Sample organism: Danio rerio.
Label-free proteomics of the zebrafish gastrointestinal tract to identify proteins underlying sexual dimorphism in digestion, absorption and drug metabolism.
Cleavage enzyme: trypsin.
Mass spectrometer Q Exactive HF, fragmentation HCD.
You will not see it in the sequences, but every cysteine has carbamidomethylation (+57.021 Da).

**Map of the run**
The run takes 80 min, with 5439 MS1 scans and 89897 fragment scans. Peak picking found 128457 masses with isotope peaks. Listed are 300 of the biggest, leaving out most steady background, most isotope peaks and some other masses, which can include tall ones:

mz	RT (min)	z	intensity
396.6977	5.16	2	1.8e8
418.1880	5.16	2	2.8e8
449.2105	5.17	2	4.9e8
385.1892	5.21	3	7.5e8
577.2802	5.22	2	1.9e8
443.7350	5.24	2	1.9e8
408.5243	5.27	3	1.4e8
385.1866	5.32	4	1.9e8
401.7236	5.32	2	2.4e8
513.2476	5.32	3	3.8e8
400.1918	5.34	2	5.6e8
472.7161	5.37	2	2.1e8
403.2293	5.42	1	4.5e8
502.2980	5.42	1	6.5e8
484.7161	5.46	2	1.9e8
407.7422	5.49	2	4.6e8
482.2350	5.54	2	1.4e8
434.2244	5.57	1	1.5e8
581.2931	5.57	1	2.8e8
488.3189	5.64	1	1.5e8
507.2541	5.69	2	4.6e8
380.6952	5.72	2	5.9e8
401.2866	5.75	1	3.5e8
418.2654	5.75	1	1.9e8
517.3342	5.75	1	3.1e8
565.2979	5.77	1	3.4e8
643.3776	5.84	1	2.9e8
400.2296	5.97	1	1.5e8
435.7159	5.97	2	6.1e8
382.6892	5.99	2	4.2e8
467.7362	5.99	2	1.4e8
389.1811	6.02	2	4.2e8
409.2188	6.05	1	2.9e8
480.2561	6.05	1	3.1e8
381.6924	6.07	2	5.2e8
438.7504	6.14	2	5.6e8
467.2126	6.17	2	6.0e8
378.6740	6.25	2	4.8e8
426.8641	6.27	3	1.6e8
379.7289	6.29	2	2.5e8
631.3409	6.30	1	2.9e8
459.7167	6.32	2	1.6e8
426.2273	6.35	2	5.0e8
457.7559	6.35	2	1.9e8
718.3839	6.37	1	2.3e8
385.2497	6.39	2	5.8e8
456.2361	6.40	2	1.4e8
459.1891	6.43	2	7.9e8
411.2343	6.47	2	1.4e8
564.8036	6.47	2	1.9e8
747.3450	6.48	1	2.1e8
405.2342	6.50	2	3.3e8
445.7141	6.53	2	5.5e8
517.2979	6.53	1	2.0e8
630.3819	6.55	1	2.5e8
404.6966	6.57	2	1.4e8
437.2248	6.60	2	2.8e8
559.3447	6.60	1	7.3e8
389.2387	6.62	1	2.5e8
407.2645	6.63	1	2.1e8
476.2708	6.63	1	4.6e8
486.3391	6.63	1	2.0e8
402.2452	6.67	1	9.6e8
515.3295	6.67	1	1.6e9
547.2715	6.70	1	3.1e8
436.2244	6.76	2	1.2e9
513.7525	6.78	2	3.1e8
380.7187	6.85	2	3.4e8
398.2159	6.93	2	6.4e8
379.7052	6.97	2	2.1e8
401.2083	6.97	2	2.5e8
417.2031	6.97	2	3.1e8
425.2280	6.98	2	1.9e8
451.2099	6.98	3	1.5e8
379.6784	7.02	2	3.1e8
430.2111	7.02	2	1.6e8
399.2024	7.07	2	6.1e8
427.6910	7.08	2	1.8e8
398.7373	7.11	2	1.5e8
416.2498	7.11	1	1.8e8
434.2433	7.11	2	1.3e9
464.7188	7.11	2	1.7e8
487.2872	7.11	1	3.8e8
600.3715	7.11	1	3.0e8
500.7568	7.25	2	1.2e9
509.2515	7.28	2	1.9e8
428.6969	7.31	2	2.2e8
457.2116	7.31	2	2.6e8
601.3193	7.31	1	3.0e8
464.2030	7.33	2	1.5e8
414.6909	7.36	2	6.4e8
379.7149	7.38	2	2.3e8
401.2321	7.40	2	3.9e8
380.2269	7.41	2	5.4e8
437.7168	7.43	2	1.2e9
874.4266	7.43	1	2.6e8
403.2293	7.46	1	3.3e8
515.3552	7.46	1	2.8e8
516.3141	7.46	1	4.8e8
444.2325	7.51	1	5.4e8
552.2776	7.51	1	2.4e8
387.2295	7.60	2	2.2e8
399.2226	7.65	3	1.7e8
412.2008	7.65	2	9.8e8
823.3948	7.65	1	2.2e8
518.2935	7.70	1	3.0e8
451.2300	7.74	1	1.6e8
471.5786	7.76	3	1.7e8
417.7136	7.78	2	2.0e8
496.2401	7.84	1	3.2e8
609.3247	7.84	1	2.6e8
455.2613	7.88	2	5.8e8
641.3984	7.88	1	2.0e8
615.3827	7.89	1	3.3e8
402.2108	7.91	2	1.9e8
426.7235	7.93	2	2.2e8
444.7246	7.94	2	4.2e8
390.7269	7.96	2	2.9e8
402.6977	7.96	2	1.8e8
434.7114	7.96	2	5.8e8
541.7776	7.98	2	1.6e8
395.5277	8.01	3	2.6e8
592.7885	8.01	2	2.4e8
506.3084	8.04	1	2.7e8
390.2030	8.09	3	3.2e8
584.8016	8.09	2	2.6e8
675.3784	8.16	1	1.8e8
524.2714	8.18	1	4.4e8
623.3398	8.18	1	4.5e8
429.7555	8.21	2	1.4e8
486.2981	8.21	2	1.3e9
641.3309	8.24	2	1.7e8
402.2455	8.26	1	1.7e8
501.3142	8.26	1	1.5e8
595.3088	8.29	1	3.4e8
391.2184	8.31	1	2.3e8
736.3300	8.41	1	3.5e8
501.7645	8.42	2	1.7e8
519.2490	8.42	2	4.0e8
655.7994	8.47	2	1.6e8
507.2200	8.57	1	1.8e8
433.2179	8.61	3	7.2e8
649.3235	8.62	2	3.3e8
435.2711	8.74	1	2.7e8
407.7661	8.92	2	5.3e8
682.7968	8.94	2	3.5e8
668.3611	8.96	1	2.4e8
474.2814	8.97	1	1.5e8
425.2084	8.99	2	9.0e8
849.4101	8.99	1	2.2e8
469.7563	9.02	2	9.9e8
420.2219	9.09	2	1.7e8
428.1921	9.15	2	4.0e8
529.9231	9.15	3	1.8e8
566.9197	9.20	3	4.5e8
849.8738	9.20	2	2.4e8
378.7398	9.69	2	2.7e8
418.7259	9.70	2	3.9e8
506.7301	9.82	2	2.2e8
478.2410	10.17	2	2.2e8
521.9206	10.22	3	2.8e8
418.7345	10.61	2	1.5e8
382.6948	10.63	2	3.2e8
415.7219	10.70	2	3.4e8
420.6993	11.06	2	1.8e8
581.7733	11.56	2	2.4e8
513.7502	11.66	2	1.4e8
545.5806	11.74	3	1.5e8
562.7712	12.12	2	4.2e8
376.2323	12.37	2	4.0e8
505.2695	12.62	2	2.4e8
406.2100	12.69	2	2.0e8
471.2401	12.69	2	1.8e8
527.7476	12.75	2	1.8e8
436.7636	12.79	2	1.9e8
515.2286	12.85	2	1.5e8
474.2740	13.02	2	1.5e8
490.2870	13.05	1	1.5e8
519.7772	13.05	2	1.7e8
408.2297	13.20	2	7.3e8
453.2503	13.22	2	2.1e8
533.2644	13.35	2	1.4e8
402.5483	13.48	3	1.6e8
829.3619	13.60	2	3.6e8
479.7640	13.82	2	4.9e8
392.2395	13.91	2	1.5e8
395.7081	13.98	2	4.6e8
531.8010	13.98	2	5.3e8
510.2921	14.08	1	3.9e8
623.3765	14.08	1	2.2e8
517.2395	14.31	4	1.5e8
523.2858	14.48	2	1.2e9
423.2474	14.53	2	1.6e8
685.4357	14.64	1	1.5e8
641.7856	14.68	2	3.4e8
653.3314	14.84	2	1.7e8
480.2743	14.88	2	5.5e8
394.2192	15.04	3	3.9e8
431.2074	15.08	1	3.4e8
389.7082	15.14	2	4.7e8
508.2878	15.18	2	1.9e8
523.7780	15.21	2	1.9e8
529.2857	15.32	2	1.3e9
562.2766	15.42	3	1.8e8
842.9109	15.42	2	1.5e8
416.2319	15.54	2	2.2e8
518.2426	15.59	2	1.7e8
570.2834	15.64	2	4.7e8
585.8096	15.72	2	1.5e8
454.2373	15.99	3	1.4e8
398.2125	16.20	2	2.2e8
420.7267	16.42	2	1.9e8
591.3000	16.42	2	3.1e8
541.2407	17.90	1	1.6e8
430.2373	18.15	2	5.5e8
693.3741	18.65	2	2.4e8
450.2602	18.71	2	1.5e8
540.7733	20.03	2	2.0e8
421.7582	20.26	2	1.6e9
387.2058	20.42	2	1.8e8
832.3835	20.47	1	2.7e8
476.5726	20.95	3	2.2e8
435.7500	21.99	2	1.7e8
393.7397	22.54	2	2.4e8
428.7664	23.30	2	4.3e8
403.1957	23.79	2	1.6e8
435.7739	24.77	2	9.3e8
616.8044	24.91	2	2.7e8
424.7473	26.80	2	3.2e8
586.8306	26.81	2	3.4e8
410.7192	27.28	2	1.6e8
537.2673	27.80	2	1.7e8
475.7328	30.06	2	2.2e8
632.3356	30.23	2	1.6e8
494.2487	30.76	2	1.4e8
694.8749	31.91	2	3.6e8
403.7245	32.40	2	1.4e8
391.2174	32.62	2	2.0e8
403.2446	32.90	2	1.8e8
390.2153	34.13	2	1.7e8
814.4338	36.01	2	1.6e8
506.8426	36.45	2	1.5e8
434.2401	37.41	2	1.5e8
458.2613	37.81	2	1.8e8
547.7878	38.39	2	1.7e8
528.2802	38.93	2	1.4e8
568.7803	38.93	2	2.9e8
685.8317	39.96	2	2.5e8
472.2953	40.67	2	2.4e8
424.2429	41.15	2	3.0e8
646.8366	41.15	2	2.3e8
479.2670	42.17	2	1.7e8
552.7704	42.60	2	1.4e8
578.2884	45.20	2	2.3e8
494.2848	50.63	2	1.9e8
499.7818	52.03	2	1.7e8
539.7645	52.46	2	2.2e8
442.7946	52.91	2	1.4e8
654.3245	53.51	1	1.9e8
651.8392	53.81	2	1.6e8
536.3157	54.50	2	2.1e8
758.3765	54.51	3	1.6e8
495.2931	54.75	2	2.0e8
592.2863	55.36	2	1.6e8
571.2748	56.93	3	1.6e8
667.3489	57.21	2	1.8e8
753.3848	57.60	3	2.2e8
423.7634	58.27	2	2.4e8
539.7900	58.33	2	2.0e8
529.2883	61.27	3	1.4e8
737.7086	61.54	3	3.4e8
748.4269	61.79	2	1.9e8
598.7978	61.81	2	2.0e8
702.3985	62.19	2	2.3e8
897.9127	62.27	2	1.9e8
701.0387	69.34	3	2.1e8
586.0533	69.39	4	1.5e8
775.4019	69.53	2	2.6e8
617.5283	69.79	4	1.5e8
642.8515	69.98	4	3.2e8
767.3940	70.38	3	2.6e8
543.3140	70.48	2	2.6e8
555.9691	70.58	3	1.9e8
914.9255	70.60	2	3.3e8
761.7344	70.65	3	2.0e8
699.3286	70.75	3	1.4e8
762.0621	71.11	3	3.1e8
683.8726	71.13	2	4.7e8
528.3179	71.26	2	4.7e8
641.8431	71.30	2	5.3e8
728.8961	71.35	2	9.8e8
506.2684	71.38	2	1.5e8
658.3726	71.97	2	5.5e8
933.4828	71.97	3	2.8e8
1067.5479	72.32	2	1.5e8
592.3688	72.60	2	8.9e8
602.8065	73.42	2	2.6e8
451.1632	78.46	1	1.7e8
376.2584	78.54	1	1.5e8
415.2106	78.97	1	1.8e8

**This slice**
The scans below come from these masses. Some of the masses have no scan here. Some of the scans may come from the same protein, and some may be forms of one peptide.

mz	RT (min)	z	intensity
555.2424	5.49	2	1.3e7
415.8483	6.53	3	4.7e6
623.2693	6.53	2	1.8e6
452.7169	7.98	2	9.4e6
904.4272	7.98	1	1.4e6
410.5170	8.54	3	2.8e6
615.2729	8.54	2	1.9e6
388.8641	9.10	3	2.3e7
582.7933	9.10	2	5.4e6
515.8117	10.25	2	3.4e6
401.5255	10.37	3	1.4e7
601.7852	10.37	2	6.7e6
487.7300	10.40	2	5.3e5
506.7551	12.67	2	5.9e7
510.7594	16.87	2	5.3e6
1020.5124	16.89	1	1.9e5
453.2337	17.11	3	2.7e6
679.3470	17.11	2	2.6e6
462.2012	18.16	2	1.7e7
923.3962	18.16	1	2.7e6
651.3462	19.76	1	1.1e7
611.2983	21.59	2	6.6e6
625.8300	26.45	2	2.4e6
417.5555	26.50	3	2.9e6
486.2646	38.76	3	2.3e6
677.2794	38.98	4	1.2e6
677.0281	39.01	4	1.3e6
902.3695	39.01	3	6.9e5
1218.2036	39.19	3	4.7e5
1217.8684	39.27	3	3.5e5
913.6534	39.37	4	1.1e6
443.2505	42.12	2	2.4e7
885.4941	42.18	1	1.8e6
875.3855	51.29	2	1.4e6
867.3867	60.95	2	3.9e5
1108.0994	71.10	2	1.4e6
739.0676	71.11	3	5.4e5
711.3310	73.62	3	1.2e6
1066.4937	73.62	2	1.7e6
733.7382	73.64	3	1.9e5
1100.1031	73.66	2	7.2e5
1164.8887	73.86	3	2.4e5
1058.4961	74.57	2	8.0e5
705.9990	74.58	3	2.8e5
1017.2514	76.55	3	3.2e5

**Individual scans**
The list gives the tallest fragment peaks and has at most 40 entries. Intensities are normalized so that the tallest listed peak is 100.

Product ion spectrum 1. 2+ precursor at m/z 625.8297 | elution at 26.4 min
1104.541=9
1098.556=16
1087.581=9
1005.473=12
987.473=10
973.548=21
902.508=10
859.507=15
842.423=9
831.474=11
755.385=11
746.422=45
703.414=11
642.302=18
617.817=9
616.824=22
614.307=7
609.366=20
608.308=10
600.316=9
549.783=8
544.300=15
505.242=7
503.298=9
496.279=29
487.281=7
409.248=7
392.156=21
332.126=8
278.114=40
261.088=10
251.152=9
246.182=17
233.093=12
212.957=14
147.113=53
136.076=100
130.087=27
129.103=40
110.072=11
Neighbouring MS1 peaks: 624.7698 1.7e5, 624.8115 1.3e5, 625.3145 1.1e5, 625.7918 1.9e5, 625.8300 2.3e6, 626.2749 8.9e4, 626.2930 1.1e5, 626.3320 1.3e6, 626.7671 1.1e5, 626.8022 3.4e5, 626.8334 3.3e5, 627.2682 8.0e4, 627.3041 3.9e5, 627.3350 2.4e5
Labelled peaks: Imm-H (110.072), y1-H2O (129.103), y1-NH3 (130.087), Imm-Y (136.076), y1 (147.113), y2 (246.182), int LH (251.152), b2-NH3 (261.088), b2 (278.114), b3 (392.156), y3 (409.248), y8 2+ (487.281), y4 (496.279), b4 (505.242), y9 2+ (544.300), y5 (609.366), a5 (614.307), parent-H2O 2+ (616.824), b5 (642.302), y6 (746.422), b6 (755.385), b7 (842.423), y7 (859.507), y8 (973.548), b8-H2O (987.473), b8 (1005.473), y9 (1087.581), b9 (1104.541)
Best hit: YNNLHISYVK, near certain, 99%

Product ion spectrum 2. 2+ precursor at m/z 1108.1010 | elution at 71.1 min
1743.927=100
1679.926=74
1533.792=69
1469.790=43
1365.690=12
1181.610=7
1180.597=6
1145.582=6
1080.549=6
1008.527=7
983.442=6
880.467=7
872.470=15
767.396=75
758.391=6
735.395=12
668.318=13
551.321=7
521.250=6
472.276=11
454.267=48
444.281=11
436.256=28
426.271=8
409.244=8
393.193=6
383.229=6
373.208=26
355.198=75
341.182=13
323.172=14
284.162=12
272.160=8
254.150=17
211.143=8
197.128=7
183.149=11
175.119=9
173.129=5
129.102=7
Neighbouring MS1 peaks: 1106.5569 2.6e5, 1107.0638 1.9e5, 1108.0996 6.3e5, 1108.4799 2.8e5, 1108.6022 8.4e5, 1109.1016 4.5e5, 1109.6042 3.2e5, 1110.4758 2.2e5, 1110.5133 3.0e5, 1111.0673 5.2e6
Labelled peaks: y1 (175.119), int PI-CO (183.149), int VP (197.128), int PI (211.143), b3-H2O (254.150), b3 (272.160), b4-H2O (355.198), b4 (373.208), y3 (393.193), int PIPAG (436.256), a5 (444.281), b5-H2O (454.267), b5 (472.276), y4 (521.250), b6-H2O (551.321), y5 (668.318), y14-H2O 2+ (758.391), y6 (767.396), y16 2+ (872.470), y7 (880.467), y8 (1008.527), y10 (1180.597), y10 13C (1181.610), y12 (1365.690), y14-CH4SO (1469.790), y14 (1533.792), y16-CH4SO (1679.926), y16 (1743.927)
Best hit: ASITVPIPAGQTAQIVFQAM[Oxidation]R, near certain, 99%

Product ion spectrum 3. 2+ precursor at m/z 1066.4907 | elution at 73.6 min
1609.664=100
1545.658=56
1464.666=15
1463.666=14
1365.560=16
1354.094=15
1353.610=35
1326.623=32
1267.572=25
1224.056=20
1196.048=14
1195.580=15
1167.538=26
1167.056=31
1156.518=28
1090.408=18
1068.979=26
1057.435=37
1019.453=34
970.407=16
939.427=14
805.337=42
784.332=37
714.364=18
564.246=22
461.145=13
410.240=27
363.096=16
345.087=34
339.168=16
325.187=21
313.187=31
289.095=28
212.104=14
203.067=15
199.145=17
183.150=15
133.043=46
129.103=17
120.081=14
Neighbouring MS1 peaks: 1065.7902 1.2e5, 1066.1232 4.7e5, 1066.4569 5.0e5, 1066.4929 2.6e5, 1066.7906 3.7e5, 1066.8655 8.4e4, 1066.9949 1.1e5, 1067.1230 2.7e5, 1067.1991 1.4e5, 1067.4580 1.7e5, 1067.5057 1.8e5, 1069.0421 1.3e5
Labelled peaks: Imm-F (120.081), Imm-C(cam) (133.043), b2 (199.145), b3 (313.187), int NPL (325.187), b4 (410.240), y12 2+ (805.337), y8 (1090.408), y10 (1365.560), y12-CH4SO (1545.658), y12 (1609.664)
Best hit: VVNPLPFFQSCVFDM[Oxidation]CR, very likely, 90%
Probable co-eluting peptide: DSCQGDSGGPVVCNGELHGIVSWGYGCAEK (3+, m/z 1065.79): b2 (203.067), b3 (363.096), y5 (564.246), y7 (784.332), y8 (970.407), y10 (1156.518), y12 (1326.623)

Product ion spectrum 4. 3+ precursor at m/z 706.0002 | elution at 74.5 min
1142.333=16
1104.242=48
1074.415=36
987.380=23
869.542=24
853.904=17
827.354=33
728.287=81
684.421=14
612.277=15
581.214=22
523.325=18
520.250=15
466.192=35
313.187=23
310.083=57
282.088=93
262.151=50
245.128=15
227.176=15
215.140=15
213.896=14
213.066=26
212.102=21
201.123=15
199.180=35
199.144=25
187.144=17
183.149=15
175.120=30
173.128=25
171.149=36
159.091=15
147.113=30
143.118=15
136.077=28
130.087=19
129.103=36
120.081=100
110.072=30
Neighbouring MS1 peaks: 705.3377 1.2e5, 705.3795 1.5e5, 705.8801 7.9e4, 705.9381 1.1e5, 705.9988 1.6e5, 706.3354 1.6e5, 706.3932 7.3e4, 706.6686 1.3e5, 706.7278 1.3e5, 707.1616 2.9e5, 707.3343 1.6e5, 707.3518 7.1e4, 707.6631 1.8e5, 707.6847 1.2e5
Against scan 3, this peptide measures about 15.99 Da lighter. Shared peaks include scan 3's b2 and b3. Shifted by that mass: scan 3's y8 to 1074.415.
Labelled peaks: Imm-F (120.081), a2 (171.149), y1 (175.120), b2 (199.144), b3 (313.187), y3 (466.192), b5 (523.325), y4 (581.214), y5 (728.287), y6 (827.354), y7 (987.380), y8 (1074.415)
Best hit: VVNPLPFFQSCVFDMCR, near certain, 99%

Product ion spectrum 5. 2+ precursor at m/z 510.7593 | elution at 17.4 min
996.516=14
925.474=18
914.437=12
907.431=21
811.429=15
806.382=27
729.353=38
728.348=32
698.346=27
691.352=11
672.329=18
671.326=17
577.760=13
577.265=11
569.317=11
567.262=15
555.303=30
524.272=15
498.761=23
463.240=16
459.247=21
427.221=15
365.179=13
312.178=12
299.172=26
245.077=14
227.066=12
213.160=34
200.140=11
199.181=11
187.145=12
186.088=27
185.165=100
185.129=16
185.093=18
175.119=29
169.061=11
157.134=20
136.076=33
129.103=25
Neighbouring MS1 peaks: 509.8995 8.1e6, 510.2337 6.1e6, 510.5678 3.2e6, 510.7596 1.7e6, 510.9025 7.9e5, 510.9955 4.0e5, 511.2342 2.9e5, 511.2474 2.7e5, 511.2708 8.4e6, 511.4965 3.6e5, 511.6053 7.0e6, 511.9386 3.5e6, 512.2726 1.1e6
Labelled peaks: y1 (175.119), a2 (187.145), y6 (691.352), y7 (806.382), y8 (907.431)
Best hit: ITDTNGPFR, very likely, 90%

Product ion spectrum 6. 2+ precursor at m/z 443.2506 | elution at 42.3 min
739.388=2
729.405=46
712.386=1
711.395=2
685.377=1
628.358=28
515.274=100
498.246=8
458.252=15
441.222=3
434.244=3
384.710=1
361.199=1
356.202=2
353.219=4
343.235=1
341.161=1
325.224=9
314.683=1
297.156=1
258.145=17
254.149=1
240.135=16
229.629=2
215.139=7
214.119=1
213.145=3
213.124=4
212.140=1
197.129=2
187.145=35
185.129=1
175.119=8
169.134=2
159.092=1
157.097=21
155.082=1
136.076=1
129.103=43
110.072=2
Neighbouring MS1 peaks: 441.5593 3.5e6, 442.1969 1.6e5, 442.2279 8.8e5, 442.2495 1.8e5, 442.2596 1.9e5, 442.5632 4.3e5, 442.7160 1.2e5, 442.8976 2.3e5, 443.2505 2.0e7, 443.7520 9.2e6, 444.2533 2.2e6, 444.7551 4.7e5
Labelled peaks: a2 (129.103), int GP (155.082), b2 (157.097), Imm-W (159.092), y1 (175.119), int TI-CO (187.145), int TI-H2O (197.129), int TI (215.139), b3-H2O (240.135), b3 (258.145), y5 2+ (314.683), int GPW (341.161), b4-H2O (353.219), y6-H2O 2+ (356.202), y2 (361.199), parent-H2O 2+ (434.244), y3-NH3 (441.222), y3 (458.252), y4-NH3 (498.246), y4 (515.274), y5 (628.358), y6-NH3 (712.386), y6 (729.405)
Best hit: GVTIGPWR, near certain, 99%

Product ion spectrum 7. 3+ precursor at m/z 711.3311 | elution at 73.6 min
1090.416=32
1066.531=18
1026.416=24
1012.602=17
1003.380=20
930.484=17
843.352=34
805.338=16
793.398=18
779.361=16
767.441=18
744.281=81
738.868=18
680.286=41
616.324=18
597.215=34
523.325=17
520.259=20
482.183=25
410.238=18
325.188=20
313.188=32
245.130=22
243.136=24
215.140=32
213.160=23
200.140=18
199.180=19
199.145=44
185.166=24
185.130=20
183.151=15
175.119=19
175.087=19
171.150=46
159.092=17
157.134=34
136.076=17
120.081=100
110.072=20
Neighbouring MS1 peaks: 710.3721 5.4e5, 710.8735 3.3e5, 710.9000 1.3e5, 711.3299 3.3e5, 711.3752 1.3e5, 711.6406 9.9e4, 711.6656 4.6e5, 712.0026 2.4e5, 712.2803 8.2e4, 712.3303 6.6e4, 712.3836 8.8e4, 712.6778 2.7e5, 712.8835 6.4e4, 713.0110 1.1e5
The same neutral mass as scan 3, in a different charge state and at about the same time. Recurring here: that scan's b2, b3, b4, y8 and y12 2+.
Labelled peaks: Imm-F (120.081), a2 (171.150), y1 (175.119), b2 (199.145), int PF (245.130), b3 (313.188), int NPL (325.188), b4 (410.238), y3 (482.183), int PFFQ (520.259), b5 (523.325), y4 (597.215), y5-CH4SO (680.286), y5 (744.281), b7 (767.441), y12 2+ (805.338), y6 (843.352), y7 (1003.380), y8-CH4SO (1026.416), y8 (1090.416)
Best hit: VVNPLPFFQSCVFDM[Oxidation]CR, near certain, 99%

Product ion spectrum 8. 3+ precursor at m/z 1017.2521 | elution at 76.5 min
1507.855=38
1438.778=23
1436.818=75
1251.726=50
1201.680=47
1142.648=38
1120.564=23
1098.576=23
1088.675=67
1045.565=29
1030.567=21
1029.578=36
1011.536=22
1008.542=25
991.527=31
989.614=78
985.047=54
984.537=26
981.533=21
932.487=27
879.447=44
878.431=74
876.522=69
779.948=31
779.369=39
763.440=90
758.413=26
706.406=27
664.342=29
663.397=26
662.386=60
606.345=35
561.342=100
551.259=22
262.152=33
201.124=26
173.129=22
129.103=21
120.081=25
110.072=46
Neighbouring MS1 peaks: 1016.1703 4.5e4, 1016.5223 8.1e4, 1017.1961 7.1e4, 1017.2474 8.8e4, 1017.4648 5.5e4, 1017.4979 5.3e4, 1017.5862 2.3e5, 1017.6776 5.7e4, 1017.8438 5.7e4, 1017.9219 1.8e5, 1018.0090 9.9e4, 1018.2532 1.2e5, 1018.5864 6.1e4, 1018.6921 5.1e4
Labelled peaks: Imm-H (110.072), Imm-F (120.081), y1-H2O (129.103), a2 (173.129), b2 (201.124), y5 (561.342), b12-H2O 2+ (606.345), y6 (662.386), b14-H2O 2+ (706.406), y7 (763.440), y8 (876.522), b19 2+ (981.533), y9 (989.614), b10 (1029.578), y10 (1088.675), b11 (1142.648), y11 (1251.726), y13 (1436.818), y14 (1507.855)
Best hit: VTLPHSPSPLISLSLAGQYVILTTPFGLK, very likely, 90%

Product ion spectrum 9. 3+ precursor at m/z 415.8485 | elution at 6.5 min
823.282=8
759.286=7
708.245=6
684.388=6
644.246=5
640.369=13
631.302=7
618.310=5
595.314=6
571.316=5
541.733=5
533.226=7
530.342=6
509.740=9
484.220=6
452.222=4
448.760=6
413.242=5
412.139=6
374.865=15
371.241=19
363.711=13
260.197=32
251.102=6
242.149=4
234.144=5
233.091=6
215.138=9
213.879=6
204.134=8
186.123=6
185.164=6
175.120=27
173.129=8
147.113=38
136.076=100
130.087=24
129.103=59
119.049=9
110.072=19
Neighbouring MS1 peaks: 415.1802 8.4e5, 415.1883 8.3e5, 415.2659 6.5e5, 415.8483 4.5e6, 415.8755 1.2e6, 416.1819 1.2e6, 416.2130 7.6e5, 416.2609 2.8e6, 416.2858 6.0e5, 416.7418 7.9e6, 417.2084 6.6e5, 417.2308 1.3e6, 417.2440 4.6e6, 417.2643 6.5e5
Labelled peaks: Imm-H (110.072), y1-H2O (129.103), y1-NH3 (130.087), Imm-Y (136.076), y1 (147.113), a2 (251.102), y2 (260.197), y8-CH4SO 2+ (452.222), y8 2+ (484.220), y9-CH4SO 2+ (509.740), y9-NH3 2+ (533.226), y9 2+ (541.733)
Best hit: YDGNHHM[Oxidation]DIK, very likely, 90%

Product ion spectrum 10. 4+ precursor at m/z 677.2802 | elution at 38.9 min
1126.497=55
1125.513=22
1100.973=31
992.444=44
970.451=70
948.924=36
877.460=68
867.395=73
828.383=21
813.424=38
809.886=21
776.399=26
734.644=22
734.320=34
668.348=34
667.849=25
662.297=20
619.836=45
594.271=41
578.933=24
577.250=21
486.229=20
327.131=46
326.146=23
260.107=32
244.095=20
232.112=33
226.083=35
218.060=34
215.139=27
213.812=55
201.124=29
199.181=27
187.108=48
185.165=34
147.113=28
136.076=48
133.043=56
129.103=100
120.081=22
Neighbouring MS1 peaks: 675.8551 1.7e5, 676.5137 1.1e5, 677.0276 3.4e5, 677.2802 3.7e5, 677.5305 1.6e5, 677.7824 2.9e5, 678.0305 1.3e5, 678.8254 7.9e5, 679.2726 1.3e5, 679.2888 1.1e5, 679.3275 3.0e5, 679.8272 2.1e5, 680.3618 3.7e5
Labelled peaks: Imm-F (120.081), y1-H2O (129.103), Imm-C(cam) (133.043), Imm-Y (136.076), y1 (147.113), b2-H2O (226.083), b2 (244.095), b3-H2O (327.131), y18 3+ (734.320), y13 2+ (809.886), y14 2+ (867.395), y15 2+ (948.924), y8 (970.451), y16 2+ (992.444), y18 2+ (1100.973)
Best hit: ENTCGCSYN[Deamidated]GHYYKPGEEFYTK isolated at M+1, very likely, 90%

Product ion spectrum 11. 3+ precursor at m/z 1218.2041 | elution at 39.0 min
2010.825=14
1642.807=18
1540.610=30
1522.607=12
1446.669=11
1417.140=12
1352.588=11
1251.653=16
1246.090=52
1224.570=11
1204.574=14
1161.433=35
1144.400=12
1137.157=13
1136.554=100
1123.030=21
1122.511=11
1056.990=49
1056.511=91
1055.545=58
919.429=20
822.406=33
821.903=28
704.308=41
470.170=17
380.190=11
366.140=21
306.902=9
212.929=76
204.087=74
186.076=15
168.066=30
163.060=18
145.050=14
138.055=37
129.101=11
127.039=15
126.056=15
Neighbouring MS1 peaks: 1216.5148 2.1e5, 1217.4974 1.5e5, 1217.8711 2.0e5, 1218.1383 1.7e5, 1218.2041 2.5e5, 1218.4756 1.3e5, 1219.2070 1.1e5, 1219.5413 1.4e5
Labelled peaks: y1-H2O (129.101), int PGPQ (380.190), int PPCD (470.170), y6 (704.308), y15 2+ (821.903), y15 2+ 13C (822.406), y8 (919.429), y19 2+ (1056.511), b10-NH3 (1144.400), b10 (1161.433), y11 (1204.574), y23 2+ (1246.090), y13 (1446.669), b14-H2O (1522.607), b14 (1540.610), y15 (1642.807)
Best hit: EDEDATCKPDPGPQPPCDPVLEGEVSKPENCGK isolated at M+1, toss-up, 60%

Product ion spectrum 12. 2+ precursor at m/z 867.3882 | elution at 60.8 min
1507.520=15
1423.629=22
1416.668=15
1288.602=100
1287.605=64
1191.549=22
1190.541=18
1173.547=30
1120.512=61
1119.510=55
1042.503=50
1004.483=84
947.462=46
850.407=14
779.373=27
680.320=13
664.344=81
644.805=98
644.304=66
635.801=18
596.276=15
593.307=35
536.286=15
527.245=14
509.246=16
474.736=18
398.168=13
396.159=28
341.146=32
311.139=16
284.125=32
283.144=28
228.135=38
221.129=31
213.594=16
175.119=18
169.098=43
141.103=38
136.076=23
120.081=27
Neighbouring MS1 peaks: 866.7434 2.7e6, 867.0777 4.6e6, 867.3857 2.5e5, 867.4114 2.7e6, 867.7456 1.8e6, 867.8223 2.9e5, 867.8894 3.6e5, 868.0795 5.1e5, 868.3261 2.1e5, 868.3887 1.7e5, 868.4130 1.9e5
Labelled peaks: Imm-F (120.081), Imm-Y (136.076), y1 (175.119), a2 (283.144), b2 (311.139), b3 (398.168), y9 (1042.503), y10 (1173.547), y12 (1423.629)
Best hit: FYSYMGTCTYTLAR, very likely, 90%

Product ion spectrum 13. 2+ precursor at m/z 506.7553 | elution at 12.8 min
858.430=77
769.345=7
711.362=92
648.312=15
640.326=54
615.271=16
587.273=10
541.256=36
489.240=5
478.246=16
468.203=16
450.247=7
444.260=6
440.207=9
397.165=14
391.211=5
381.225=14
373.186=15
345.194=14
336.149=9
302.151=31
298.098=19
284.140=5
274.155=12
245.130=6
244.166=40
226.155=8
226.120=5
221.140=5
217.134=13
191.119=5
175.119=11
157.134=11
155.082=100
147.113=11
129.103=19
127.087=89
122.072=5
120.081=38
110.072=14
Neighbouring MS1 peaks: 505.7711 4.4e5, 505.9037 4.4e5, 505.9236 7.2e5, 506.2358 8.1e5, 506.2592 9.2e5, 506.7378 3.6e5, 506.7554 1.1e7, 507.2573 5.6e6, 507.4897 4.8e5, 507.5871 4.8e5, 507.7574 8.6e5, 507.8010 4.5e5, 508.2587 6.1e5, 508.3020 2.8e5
Labelled peaks: Imm-H (110.072), Imm-F (120.081), a2 (127.087), y1-H2O (129.103), y1 (147.113), b2 (155.082), int PF-CO (217.134), y2-H2O (226.155), y2 (244.166), int PF (245.130), a3 (274.155), b3-H2O (284.140), int CH (298.098), b3 (302.151), a4 (345.194), b4 (373.186), y3 (381.225), int VCH (397.165), int AVCH (468.203), y8 2+ (478.246), y4 (541.256), y5 (640.326), y6 (711.362), b7 (769.345), y7 (858.430)
Best hit: GPFAVCHPK, near certain, 99%

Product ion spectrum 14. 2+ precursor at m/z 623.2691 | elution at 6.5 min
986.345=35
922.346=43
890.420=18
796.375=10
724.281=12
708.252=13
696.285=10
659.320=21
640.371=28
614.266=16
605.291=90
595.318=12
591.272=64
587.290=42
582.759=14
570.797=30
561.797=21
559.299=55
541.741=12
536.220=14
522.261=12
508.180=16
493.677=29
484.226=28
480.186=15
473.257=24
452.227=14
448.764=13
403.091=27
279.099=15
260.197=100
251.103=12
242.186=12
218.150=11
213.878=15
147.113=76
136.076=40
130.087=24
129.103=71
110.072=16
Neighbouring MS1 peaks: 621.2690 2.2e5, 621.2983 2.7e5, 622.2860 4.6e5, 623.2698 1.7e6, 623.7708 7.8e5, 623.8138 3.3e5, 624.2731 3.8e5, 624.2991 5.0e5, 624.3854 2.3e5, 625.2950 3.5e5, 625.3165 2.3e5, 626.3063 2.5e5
Same neutral mass as scan 9, at another charge and at about the same time. The peaks in common include scan 9's y1, y2, y8 2+ and y9 2+.
Labelled peaks: Imm-H (110.072), y1-H2O (129.103), y1-NH3 (130.087), Imm-Y (136.076), y1 (147.113), y2-H2O (242.186), a2 (251.103), y2 (260.197), b2 (279.099), y8-CH4SO 2+ (452.227), y8 2+ (484.226), b8 2+ (493.677), y4 (522.261), y9 2+ (541.741), parent-CH4SO 2+ (591.272), y5-CH4SO (595.318), parent-H2O 2+ (614.266), y5 (659.320), a6 (696.285), b6 (724.281), y6 (796.375), b8-CH4SO (922.346), b8 (986.345)
Best hit: YDGNHHM[Oxidation]DIK, near certain, 99%

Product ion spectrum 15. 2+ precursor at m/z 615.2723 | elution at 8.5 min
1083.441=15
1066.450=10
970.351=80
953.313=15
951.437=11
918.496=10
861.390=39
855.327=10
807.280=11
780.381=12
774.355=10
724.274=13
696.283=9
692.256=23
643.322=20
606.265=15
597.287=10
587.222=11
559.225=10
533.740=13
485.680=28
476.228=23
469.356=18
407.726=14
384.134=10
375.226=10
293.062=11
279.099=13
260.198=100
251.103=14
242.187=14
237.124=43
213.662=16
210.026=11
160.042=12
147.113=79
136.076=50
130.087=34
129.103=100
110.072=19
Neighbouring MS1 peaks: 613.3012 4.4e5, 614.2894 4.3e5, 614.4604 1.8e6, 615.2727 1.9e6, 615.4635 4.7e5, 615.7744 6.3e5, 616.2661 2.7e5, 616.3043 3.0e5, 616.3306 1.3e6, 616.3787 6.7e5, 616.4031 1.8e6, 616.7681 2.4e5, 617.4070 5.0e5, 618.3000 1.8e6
Relative to scan 14, the neutral mass is about 15.99 Da lighter. The peaks in common include that scan's b2, b6, y1 and y2. Moved by the same mass, divided by the ion's charge: scan 14's b8 to 970.351, b8 2+ to 485.680, y5 to 643.322, y6 to 780.381, y8 2+ to 476.228.
Labelled peaks: Imm-H (110.072), y1-H2O (129.103), y1-NH3 (130.087), Imm-Y (136.076), y1 (147.113), y2-H2O (242.187), a2 (251.103), y2 (260.198), b2 (279.099), y3 (375.226), int HMD (384.134), y8 2+ (476.228), b8 2+ (485.680), y9 2+ (533.740), a5 (559.225), b5 (587.222), parent-H2O 2+ (606.265), y5 (643.322), a6 (696.283), b6 (724.274), y6 (780.381), b7 (855.327), y8 (951.437), b8-NH3 (953.313), b8 (970.351), b9 (1083.441)
Best hit: YDGNHHMDIK, near certain, 99%

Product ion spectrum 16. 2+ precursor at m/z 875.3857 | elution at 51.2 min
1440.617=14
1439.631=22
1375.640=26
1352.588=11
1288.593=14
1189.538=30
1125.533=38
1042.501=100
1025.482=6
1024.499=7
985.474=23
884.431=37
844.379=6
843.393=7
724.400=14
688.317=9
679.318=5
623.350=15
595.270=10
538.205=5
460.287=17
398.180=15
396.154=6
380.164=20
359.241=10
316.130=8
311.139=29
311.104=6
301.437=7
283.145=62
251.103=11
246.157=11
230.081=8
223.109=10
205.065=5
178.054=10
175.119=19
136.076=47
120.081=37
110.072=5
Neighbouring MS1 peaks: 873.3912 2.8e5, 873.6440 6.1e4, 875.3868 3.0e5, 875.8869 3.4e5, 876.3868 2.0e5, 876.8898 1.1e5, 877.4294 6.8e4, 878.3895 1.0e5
Relative to scan 12, the neutral mass is about 16.00 Da heavier. The peaks in common include that scan's b2, y1 and y9. Shifted by that mass: that scan's y10 to 1189.538, y12 to 1439.631.
Labelled peaks: Imm-F (120.081), Imm-Y (136.076), y1 (175.119), int M[Oxidation]G (205.065), int YS-CO (223.109), y2 (246.157), int YS (251.103), a2 (283.145), int YM[Oxidation] (311.104), b2 (311.139), y3 (359.241), b3-H2O (380.164), y4 (460.287), y10 2+ (595.270), y5 (623.350), y6 (724.400), y7 (884.431), y8 (985.474), y9-H2O (1024.499), y9-NH3 (1025.482), y9 (1042.501), y10-CH4SO (1125.533), y10 (1189.538), y11-CH4SO (1288.593), y11 (1352.588), y12-CH4SO (1375.640), y12 (1439.631), b12-CH4SO (1440.617)
Best hit: FYSYM[Oxidation]GTCTYTLAR, near certain, 99%

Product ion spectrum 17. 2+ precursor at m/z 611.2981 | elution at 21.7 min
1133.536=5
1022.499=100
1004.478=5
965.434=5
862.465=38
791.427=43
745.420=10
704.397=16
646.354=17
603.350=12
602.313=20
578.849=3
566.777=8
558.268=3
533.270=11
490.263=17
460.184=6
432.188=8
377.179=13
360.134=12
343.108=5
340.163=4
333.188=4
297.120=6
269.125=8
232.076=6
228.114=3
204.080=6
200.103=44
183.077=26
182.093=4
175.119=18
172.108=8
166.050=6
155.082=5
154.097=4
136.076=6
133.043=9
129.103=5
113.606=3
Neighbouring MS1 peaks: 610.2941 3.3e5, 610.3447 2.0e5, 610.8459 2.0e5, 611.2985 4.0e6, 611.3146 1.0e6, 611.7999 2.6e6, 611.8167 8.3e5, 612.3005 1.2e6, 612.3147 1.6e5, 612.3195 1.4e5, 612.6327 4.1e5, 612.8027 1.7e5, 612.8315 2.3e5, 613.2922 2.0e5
Labelled peaks: Imm-C(cam) (133.043), a2 (172.108), y1 (175.119), b2-H2O (182.093), b2-NH3 (183.077), b2 (200.103), int CA-CO (204.080), int CA (232.076), b3-NH3 (343.108), b3 (360.134), y3 (377.179), y4 (490.263), y10-H2O 2+ (566.777), y5 (603.350), y6 (704.397), y7 (791.427), y8 (862.465), y9-H2O (1004.478), y9 (1022.499), y10-NH3 (1133.536)
Best hit: AQCASTILSDR, near certain, 99%
Probable co-eluting peptide: QAGGYVIAEGTR (2+, m/z 611.31): y3 (333.188), y5 (533.270), y6 (646.354), y7 (745.420)

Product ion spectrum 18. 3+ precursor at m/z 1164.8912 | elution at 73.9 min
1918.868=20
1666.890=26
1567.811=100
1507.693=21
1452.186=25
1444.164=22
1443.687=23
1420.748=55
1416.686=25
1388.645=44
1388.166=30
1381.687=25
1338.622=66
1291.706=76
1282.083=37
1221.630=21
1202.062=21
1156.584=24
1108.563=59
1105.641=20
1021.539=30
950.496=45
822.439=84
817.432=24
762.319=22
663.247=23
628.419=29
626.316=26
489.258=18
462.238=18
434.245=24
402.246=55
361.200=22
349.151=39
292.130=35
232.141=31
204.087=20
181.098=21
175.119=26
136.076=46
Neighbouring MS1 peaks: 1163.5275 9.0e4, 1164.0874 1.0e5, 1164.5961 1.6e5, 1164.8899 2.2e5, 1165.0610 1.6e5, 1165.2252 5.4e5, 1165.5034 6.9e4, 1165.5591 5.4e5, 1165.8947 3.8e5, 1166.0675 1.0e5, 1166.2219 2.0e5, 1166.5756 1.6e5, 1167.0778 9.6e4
Labelled peaks: Imm-Y (136.076), y1 (175.119), b2 (292.130), b3 (349.151), y2 (361.200), b4 (462.238), y3 (489.258), y4 (626.316), b7 (817.432), y6 (822.439), y8 (950.496), y9 (1021.539), y10 (1108.563), y21 2+ (1202.062), y22 2+ (1282.083), y23 2+ (1338.622), y12 (1381.687), y24 2+ (1388.166), y25-NH3 2+ (1443.687), y25 2+ (1452.186), y26-NH3 2+ (1507.693), y17 (1918.868)
Best hit: YQGLQQVLCDQLQSYTDACLSAGAPVHQWR, near certain, 99%
Probable co-eluting peptide: STESEEVFEGEYNTVLIAVGR (2+, m/z 1165.07): y2 (232.141), y4 (402.246), y6 (628.419), b6 (663.247), b7 (762.319), y10 (1105.641), y12 (1291.706), y13 (1420.748), y14 (1567.811), y15 (1666.890)

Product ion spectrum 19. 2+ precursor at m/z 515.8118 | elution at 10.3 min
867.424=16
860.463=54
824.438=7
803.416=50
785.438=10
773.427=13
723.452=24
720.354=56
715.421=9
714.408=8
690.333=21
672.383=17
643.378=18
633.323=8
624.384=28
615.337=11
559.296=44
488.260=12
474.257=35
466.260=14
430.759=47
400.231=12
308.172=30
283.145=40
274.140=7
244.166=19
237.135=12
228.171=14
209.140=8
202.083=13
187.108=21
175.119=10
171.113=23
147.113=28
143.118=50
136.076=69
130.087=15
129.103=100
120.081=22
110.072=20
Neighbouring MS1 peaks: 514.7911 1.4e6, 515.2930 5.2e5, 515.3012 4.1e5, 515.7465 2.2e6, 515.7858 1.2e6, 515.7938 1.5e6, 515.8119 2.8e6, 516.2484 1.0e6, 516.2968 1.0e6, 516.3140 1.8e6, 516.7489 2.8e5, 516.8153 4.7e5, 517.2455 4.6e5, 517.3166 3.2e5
Labelled peaks: Imm-H (110.072), y1-H2O (129.103), y1-NH3 (130.087), a2 (143.118), y1 (147.113), b2 (171.113), y2-H2O (228.171), y5 2+ (244.166), b3 (308.172), y8 2+ (430.759), b6 (615.337), y6 (624.384), y7 (723.452), b8 (785.438)
Best hit: AVHVHALGVK, near certain, 99%

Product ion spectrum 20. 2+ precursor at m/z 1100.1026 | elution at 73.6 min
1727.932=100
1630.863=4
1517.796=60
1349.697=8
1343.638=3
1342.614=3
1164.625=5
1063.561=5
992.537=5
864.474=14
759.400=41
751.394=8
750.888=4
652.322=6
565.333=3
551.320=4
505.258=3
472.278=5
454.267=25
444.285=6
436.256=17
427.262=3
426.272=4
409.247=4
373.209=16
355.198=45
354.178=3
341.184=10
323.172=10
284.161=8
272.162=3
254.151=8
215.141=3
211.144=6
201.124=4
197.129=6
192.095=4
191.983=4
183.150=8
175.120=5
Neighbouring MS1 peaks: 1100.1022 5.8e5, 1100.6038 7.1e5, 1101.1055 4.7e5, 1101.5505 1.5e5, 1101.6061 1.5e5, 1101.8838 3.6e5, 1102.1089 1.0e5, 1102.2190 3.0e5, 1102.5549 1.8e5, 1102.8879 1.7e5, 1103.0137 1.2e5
Relative to scan 2, this peptide measures about 16.00 Da lighter. Recurring here: that scan's b3, b4, b5 and y1. Shifted by that mass: that scan's y4 to 505.258, y5 to 652.322, y6 to 751.394, y7 to 864.474, y8 to 992.537.
Labelled peaks: y1 (175.120), int PI-CO (183.150), int VP (197.129), int SI (201.124), int PI (211.144), int IT (215.141), b3-H2O (254.151), b3 (272.162), int PAGQ (354.178), b4-H2O (355.198), b4 (373.209), int PIPAG (436.256), a5 (444.285), b5-H2O (454.267), b5 (472.278), y4 (505.258), b6-H2O (551.320), y5 (652.322), y14-NH3 2+ (750.888), y6 (751.394), y14 2+ (759.400), y7 (864.474), y8 (992.537), y9 (1063.561), y10 (1164.625), y12 (1349.697), y14 (1517.796), y15 (1630.863), y16 (1727.932)
Best hit: ASITVPIPAGQTAQIVFQAMR, near certain, 99%

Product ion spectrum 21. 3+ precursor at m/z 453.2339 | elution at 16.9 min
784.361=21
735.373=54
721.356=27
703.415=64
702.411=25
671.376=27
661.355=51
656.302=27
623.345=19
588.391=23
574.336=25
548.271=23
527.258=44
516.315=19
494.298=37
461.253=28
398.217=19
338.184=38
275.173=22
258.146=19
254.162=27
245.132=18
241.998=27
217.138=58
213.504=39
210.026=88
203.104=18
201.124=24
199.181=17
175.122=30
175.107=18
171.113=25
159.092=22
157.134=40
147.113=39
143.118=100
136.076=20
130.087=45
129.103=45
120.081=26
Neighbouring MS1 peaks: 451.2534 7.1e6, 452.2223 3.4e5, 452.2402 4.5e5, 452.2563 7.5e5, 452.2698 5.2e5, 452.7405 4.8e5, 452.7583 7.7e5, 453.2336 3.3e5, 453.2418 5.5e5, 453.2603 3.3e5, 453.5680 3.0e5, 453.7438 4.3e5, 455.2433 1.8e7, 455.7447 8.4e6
Labelled peaks: y1-H2O (129.103), y1-NH3 (130.087), y1 (147.113), Imm-W (159.092), b2 (254.162), y2-NH3 (258.146), y2 (275.173), b4 (398.217), y3 (461.253), b5 (527.258), y4 (574.336), b6 (656.302), b7 (784.361)
Best hit: RPGSEEQLWQK, near certain, 99%

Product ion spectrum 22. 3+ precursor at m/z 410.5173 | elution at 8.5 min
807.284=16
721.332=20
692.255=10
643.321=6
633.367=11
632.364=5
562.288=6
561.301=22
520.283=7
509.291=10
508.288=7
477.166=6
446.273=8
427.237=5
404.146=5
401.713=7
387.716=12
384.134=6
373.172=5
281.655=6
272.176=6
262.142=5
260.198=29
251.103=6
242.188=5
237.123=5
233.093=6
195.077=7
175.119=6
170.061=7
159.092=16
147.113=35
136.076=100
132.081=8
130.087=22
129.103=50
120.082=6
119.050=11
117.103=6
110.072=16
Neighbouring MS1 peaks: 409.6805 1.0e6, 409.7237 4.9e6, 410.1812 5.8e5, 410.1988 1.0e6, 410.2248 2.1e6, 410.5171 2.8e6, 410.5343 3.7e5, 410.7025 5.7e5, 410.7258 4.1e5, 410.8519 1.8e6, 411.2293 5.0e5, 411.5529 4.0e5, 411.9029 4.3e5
Same neutral mass as scan 15, at another charge and at about the same time. Shared peaks include that scan's y1, y2 and y5.
Labelled peaks: Imm-H (110.072), y1-H2O (129.103), y1-NH3 (130.087), Imm-Y (136.076), y1 (147.113), y2-H2O (242.188), a2 (251.103), y2 (260.198), int HMD (384.134), b8-NH3 2+ (477.166), y5 (643.321)
Best hit: YDGNHHMDIK, very likely, 90%

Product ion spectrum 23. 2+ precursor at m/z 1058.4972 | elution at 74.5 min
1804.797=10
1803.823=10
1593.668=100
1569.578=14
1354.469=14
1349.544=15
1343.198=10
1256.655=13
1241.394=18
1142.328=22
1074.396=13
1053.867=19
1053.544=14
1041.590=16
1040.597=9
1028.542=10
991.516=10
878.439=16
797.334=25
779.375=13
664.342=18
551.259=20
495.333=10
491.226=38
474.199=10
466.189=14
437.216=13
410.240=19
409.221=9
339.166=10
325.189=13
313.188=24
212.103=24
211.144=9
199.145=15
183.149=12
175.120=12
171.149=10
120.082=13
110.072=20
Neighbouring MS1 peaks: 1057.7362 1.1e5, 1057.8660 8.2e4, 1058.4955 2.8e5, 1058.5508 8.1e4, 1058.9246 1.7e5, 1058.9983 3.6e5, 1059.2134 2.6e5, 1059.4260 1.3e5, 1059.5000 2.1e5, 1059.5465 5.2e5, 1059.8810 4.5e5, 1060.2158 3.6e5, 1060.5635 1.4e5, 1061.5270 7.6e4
Same neutral mass as scan 4, at another charge and at about the same time. Shared peaks include scan 4's b2, b3, y1 and y3.
Labelled peaks: Imm-F (120.082), a2 (171.149), y1 (175.120), b2 (199.145), b3 (313.188), int NPL (325.189), b4 (410.240), y3 (466.189), y12 2+ (797.334), y10 (1349.544), y12 (1593.668), y14 (1803.823)
Best hit: VVNPLPFFQSCVFDMCR, near certain, 99%

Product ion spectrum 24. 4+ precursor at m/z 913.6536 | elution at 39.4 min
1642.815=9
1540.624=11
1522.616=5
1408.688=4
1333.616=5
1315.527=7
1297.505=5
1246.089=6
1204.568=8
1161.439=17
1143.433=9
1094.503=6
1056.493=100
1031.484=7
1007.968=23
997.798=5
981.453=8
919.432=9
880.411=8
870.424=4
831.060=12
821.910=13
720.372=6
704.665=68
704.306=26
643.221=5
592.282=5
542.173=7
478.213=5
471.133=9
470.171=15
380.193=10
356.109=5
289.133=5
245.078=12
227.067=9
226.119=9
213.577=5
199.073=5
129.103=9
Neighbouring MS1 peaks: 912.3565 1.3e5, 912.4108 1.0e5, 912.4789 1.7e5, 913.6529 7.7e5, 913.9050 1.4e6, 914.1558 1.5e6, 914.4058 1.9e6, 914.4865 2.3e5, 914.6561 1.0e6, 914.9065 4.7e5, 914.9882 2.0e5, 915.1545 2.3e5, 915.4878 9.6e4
Labelled peaks: y1-H2O (129.103), int PQ (226.119), b2-H2O (227.067), b2 (245.078), int CK (289.133), b3-H2O (356.109), int PGPQ (380.193), int PPCD (470.171), b4-H2O (471.133), y4 (478.213), b5-H2O (542.173), b6-H2O (643.221), y6 (704.306), y19 3+ (704.665), y15 2+ (821.910), y23 3+ (831.060), y16-H2O 2+ (870.424), y8 (919.432), y27 3+ (997.798), y18 2+ (1007.968), y28 3+ (1031.484), y19 2+ (1056.493), b10-H2O (1143.433), b10 (1161.439), y11 (1204.568), y23 2+ (1246.089), b12-H2O (1297.505), b12 (1315.527), y12 (1333.616), b14-H2O (1522.616), b14 (1540.624), y15 (1642.815)
Best hit: EDEDATCKPDPGPQPPCDPVLEGEVSKPENCGK, very likely, 90%

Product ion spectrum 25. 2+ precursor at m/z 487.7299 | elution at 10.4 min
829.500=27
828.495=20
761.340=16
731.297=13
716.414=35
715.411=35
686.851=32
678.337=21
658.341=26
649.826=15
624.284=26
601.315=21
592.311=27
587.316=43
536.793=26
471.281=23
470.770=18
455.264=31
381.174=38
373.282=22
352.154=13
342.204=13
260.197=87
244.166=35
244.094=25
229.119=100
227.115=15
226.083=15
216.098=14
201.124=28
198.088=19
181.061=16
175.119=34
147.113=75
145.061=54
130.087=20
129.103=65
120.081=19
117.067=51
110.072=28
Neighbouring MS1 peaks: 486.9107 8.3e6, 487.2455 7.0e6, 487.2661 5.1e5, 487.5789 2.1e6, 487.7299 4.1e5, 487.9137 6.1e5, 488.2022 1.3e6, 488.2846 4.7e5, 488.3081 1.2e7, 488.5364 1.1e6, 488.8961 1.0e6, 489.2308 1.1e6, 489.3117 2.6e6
Labelled peaks: Imm-H (110.072), y1-H2O (129.103), y1-NH3 (130.087), y1 (147.113), y2 (244.166), y6 2+ (381.174), y5 (624.284), b7 (731.297), y6 (761.340)
Best hit: GGVHGCYPK, near certain, 99%

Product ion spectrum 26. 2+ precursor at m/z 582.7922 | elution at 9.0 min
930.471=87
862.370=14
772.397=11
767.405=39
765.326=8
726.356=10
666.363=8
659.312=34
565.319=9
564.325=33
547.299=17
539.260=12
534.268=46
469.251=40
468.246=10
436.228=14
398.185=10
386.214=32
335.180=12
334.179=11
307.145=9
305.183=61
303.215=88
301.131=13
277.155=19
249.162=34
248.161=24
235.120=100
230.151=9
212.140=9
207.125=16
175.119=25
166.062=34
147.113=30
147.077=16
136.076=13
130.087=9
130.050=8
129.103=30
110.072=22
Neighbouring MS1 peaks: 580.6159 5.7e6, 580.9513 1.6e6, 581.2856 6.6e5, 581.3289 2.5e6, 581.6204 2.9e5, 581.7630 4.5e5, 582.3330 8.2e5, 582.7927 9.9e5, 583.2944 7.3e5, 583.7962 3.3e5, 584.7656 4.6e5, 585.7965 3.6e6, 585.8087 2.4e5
Labelled peaks: Imm-H (110.072), Imm-Y (136.076), y1 (175.119), a2 (207.125), b2 (235.120), int HY (301.131), y2 (303.215), b3 (398.185), y8 2+ (534.268), y4-H2O (547.299), y5 (666.363), y6 (767.405), b7 (862.370), y7 (930.471)
Best hit: PHYTTFDKR, near certain, 99%

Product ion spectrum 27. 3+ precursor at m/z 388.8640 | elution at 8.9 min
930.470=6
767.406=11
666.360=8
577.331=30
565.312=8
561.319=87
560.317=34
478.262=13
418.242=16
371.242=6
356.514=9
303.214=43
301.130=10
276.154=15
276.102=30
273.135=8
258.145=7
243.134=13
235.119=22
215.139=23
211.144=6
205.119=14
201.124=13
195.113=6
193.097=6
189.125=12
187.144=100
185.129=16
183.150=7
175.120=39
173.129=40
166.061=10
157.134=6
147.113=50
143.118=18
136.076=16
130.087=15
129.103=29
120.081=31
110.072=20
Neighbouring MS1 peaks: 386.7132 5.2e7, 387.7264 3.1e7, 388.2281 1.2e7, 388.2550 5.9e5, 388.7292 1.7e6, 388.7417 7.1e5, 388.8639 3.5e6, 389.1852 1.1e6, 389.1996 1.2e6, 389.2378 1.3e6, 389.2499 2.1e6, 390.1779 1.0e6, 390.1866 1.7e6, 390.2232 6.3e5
Same neutral mass as scan 26, in a different charge state and at about the same time. Shared peaks include that scan's b2, y1, y2, y5, y6 and y7.
Labelled peaks: Imm-H (110.072), Imm-F (120.081), Imm-Y (136.076), y1 (175.120), b2 (235.119), y2 (303.214), y8 3+ (356.514), y3 (418.242), y4 (565.312), y5 (666.360), y6 (767.406), y7 (930.470)
Best hit: PHYTTFDKR, near certain, 99%

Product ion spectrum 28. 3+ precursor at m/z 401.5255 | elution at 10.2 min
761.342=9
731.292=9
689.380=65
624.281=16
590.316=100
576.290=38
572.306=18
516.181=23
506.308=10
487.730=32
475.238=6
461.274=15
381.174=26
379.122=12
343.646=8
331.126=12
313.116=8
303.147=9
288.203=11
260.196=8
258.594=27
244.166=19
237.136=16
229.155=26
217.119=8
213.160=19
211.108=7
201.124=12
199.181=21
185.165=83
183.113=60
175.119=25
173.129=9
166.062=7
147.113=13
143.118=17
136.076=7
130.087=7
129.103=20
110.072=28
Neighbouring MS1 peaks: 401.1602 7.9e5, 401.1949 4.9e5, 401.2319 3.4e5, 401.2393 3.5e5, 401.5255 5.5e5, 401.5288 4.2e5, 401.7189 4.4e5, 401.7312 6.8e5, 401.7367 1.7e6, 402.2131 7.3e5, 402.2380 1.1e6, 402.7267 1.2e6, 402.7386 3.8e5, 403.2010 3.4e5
Against scan 25, this peptide measures about 228.11 Da heavier. The two peak together, so the shorter may have broken off the longer in the ion source. Shared peaks include that scan's y1, y2, y5, y6 and y6 2+.
Labelled peaks: Imm-H (110.072), y1-H2O (129.103), y1-NH3 (130.087), Imm-Y (136.076), y1 (147.113), a2 (201.124), b2-H2O (211.108), y2 (244.166), y6 2+ (381.174), y9 2+ (487.730), y5 (624.281), y6 (761.342)
Best hit: EVGGVHGCYPK, near certain, 99%

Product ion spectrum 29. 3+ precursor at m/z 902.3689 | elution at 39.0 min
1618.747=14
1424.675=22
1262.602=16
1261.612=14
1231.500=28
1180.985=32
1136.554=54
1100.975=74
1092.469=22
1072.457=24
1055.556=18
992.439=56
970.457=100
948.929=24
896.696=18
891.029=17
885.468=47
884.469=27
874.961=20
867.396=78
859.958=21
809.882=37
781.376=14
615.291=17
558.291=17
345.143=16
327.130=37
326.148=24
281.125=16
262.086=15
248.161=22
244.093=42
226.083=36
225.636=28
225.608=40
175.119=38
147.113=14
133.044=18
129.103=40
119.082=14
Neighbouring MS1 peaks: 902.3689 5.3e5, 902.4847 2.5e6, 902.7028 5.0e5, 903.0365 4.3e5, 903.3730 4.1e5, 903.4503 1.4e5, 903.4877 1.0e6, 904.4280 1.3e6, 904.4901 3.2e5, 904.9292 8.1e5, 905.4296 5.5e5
Labelled peaks: y1-H2O (129.103), Imm-C(cam) (133.044), y1 (147.113), b2-H2O (226.083), b2 (244.093), y2 (248.161), int TC (262.086), b3-H2O (327.130), b3 (345.143), y4 (558.291), y12 2+ (781.376), y13 2+ (809.882), y14 2+ (867.396), parent-NH3 3+ (896.696), y15 2+ (948.929), y8 (970.457), y16 2+ (992.439), y17 2+ (1072.457), y18-NH3 2+ (1092.469), y18 2+ (1100.975), y19 2+ (1180.985), y20 2+ (1231.500), y10 (1261.612), y11 (1424.675), y13 (1618.747)
Best hit: ENTCGCSYN[Deamidated]GHYYKPGEEFYTK, near certain, 99%

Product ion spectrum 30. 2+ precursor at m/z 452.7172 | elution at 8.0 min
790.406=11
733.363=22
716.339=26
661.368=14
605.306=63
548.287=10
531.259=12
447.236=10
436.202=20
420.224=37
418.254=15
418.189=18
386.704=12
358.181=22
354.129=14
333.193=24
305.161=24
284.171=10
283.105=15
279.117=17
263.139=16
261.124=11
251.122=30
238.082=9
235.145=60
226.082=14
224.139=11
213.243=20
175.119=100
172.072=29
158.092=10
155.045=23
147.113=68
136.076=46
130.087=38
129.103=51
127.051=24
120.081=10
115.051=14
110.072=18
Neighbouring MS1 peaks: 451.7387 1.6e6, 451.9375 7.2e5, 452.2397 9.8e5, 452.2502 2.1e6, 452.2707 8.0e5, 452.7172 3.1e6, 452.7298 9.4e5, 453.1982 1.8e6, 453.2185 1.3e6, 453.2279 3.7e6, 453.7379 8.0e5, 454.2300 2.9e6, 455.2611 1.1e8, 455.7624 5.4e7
Labelled peaks: y1-H2O (129.103), y1-NH3 (130.087), y1 (147.113), b2-NH3 (155.045), b2 (172.072), b3-NH3 (283.105), y2 (333.193), y6-H2O 2+ (358.181), y3 (420.224), y4-NH3 (531.259), y4 (548.287), y5 (605.306), y6-NH3 (716.339), y6 (733.363)
Best hit: GNQGQSWK, near certain, 99%

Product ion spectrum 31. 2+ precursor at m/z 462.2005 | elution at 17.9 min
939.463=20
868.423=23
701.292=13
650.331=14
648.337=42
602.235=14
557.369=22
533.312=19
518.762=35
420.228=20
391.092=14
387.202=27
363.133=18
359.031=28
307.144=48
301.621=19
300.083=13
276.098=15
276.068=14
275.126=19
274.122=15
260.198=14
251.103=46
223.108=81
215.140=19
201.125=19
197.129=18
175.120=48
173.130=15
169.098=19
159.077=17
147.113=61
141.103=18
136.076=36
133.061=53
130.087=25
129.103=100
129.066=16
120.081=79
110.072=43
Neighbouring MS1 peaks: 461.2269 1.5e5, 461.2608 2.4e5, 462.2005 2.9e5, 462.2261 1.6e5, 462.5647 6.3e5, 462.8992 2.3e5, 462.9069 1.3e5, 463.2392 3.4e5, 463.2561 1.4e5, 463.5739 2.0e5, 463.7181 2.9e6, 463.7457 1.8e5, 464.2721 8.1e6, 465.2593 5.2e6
Labelled peaks: y1-H2O (129.103), y1-NH3 (130.087), y1 (147.113), b2 (276.068), y2 (307.144), b3 (391.092), y3 (420.228), y4 (533.312), y5 (648.337)
Best hit: DCDLLCK, very likely, 90%

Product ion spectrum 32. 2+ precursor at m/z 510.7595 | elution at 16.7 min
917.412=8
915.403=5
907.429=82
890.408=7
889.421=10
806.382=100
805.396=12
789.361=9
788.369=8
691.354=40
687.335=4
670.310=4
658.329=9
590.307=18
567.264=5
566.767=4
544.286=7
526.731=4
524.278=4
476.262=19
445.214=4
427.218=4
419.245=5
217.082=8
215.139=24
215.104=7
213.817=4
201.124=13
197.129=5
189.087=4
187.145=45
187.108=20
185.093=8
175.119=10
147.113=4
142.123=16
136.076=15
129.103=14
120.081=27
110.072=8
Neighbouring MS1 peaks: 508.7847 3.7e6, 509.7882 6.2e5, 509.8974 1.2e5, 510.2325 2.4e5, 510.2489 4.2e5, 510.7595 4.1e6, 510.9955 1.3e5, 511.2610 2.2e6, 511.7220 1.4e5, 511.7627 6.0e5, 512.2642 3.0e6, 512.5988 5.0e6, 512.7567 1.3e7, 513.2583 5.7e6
The same precursor as scan 5. Recurring here: scan 5's y1, y6, y7 and y8.
Labelled peaks: Imm-F (120.081), y1 (175.119), a2 (187.145), int TD-CO (189.087), b2-H2O (197.129), b2 (215.139), int TD (217.082), y3 (419.245), y8-H2O 2+ (445.214), y4 (476.262), y5 (590.307), y6 (691.354), y7-H2O (788.369), y7-NH3 (789.361), y7 (806.382), y8-H2O (889.421), y8-NH3 (890.408), y8 (907.429)
Best hit: ITDTNGPFR, near certain, 99%

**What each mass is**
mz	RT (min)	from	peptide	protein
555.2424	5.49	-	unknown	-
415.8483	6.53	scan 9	YDGNHHM[Oxidation]DIK	zanl
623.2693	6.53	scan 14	YDGNHHM[Oxidation]DIK	zanl
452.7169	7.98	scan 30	GNQGQSWK	zanl
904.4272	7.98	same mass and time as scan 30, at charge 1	GNQGQSWK	zanl
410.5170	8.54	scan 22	YDGNHHMDIK	zanl
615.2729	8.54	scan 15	YDGNHHMDIK	zanl
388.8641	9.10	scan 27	PHYTTFDKR	zanl
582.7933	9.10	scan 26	PHYTTFDKR	zanl
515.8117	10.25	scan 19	AVHVHALGVK	zanl
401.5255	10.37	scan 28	EVGGVHGCYPK	zanl
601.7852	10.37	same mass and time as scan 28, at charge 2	EVGGVHGCYPK	zanl
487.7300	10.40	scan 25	GGVHGCYPK	zanl
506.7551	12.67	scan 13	GPFAVCHPK	zanl
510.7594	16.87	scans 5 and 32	ITDTNGPFR	zanl
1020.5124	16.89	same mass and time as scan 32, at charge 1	ITDTNGPFR	zanl
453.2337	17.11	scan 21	RPGSEEQLWQK	zanl
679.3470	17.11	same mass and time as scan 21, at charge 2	RPGSEEQLWQK	zanl
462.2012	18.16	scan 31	DCDLLCK	zanl
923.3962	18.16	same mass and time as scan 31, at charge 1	DCDLLCK	zanl
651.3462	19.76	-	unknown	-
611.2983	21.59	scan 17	AQCASTILSDR	a variant or close relative of zanl
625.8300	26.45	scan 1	YNNLHISYVK	zanl
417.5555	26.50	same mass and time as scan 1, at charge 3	YNNLHISYVK	zanl
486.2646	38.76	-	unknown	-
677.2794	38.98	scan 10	ENTCGCSYN[Deamidated]GHYYKPGEEFYTK isolated at M+1	zanl
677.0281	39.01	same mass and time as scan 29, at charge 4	ENTCGCSYN[Deamidated]GHYYKPGEEFYTK	zanl
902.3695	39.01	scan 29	ENTCGCSYN[Deamidated]GHYYKPGEEFYTK	zanl
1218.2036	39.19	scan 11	EDEDATCKPDPGPQPPCDPVLEGEVSKPENCGK isolated at M+1 (uncertain)	zanl, if the peptide is right
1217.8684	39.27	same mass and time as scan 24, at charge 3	EDEDATCKPDPGPQPPCDPVLEGEVSKPENCGK	zanl
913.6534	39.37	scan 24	EDEDATCKPDPGPQPPCDPVLEGEVSKPENCGK	zanl
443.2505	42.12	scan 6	GVTIGPWR	zanl
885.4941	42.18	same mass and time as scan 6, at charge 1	GVTIGPWR	zanl
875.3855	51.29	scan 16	FYSYM[Oxidation]GTCTYTLAR	zanl
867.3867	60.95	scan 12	FYSYMGTCTYTLAR	zanl
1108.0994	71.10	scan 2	ASITVPIPAGQTAQIVFQAM[Oxidation]R	zanl
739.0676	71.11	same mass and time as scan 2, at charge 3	ASITVPIPAGQTAQIVFQAM[Oxidation]R	zanl
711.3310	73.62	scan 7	VVNPLPFFQSCVFDM[Oxidation]CR	zanl
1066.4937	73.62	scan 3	VVNPLPFFQSCVFDM[Oxidation]CR	zanl
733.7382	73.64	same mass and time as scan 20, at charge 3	ASITVPIPAGQTAQIVFQAMR	zanl
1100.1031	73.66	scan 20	ASITVPIPAGQTAQIVFQAMR	zanl
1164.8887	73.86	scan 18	YQGLQQVLCDQLQSYTDACLSAGAPVHQWR	zanl
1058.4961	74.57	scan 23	VVNPLPFFQSCVFDMCR	zanl
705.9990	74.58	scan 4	VVNPLPFFQSCVFDMCR	zanl
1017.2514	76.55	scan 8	VTLPHSPSPLISLSLAGQYVILTTPFGLK	zanl

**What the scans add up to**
- Scans 1, 2, 3, 4, 5, 6, 7, 8, 9, 10, 12, 13, 14, 15, 16, 17, 18, 19, 20, 21, 22, 23, 24, 25, 26, 27, 28, 29, 30, 31 and 32: 20 peptides of Zonadhesin, like isoform X1 (zanl, A0AC58FX22) or of its close relatives. Scan 11 may belong here too.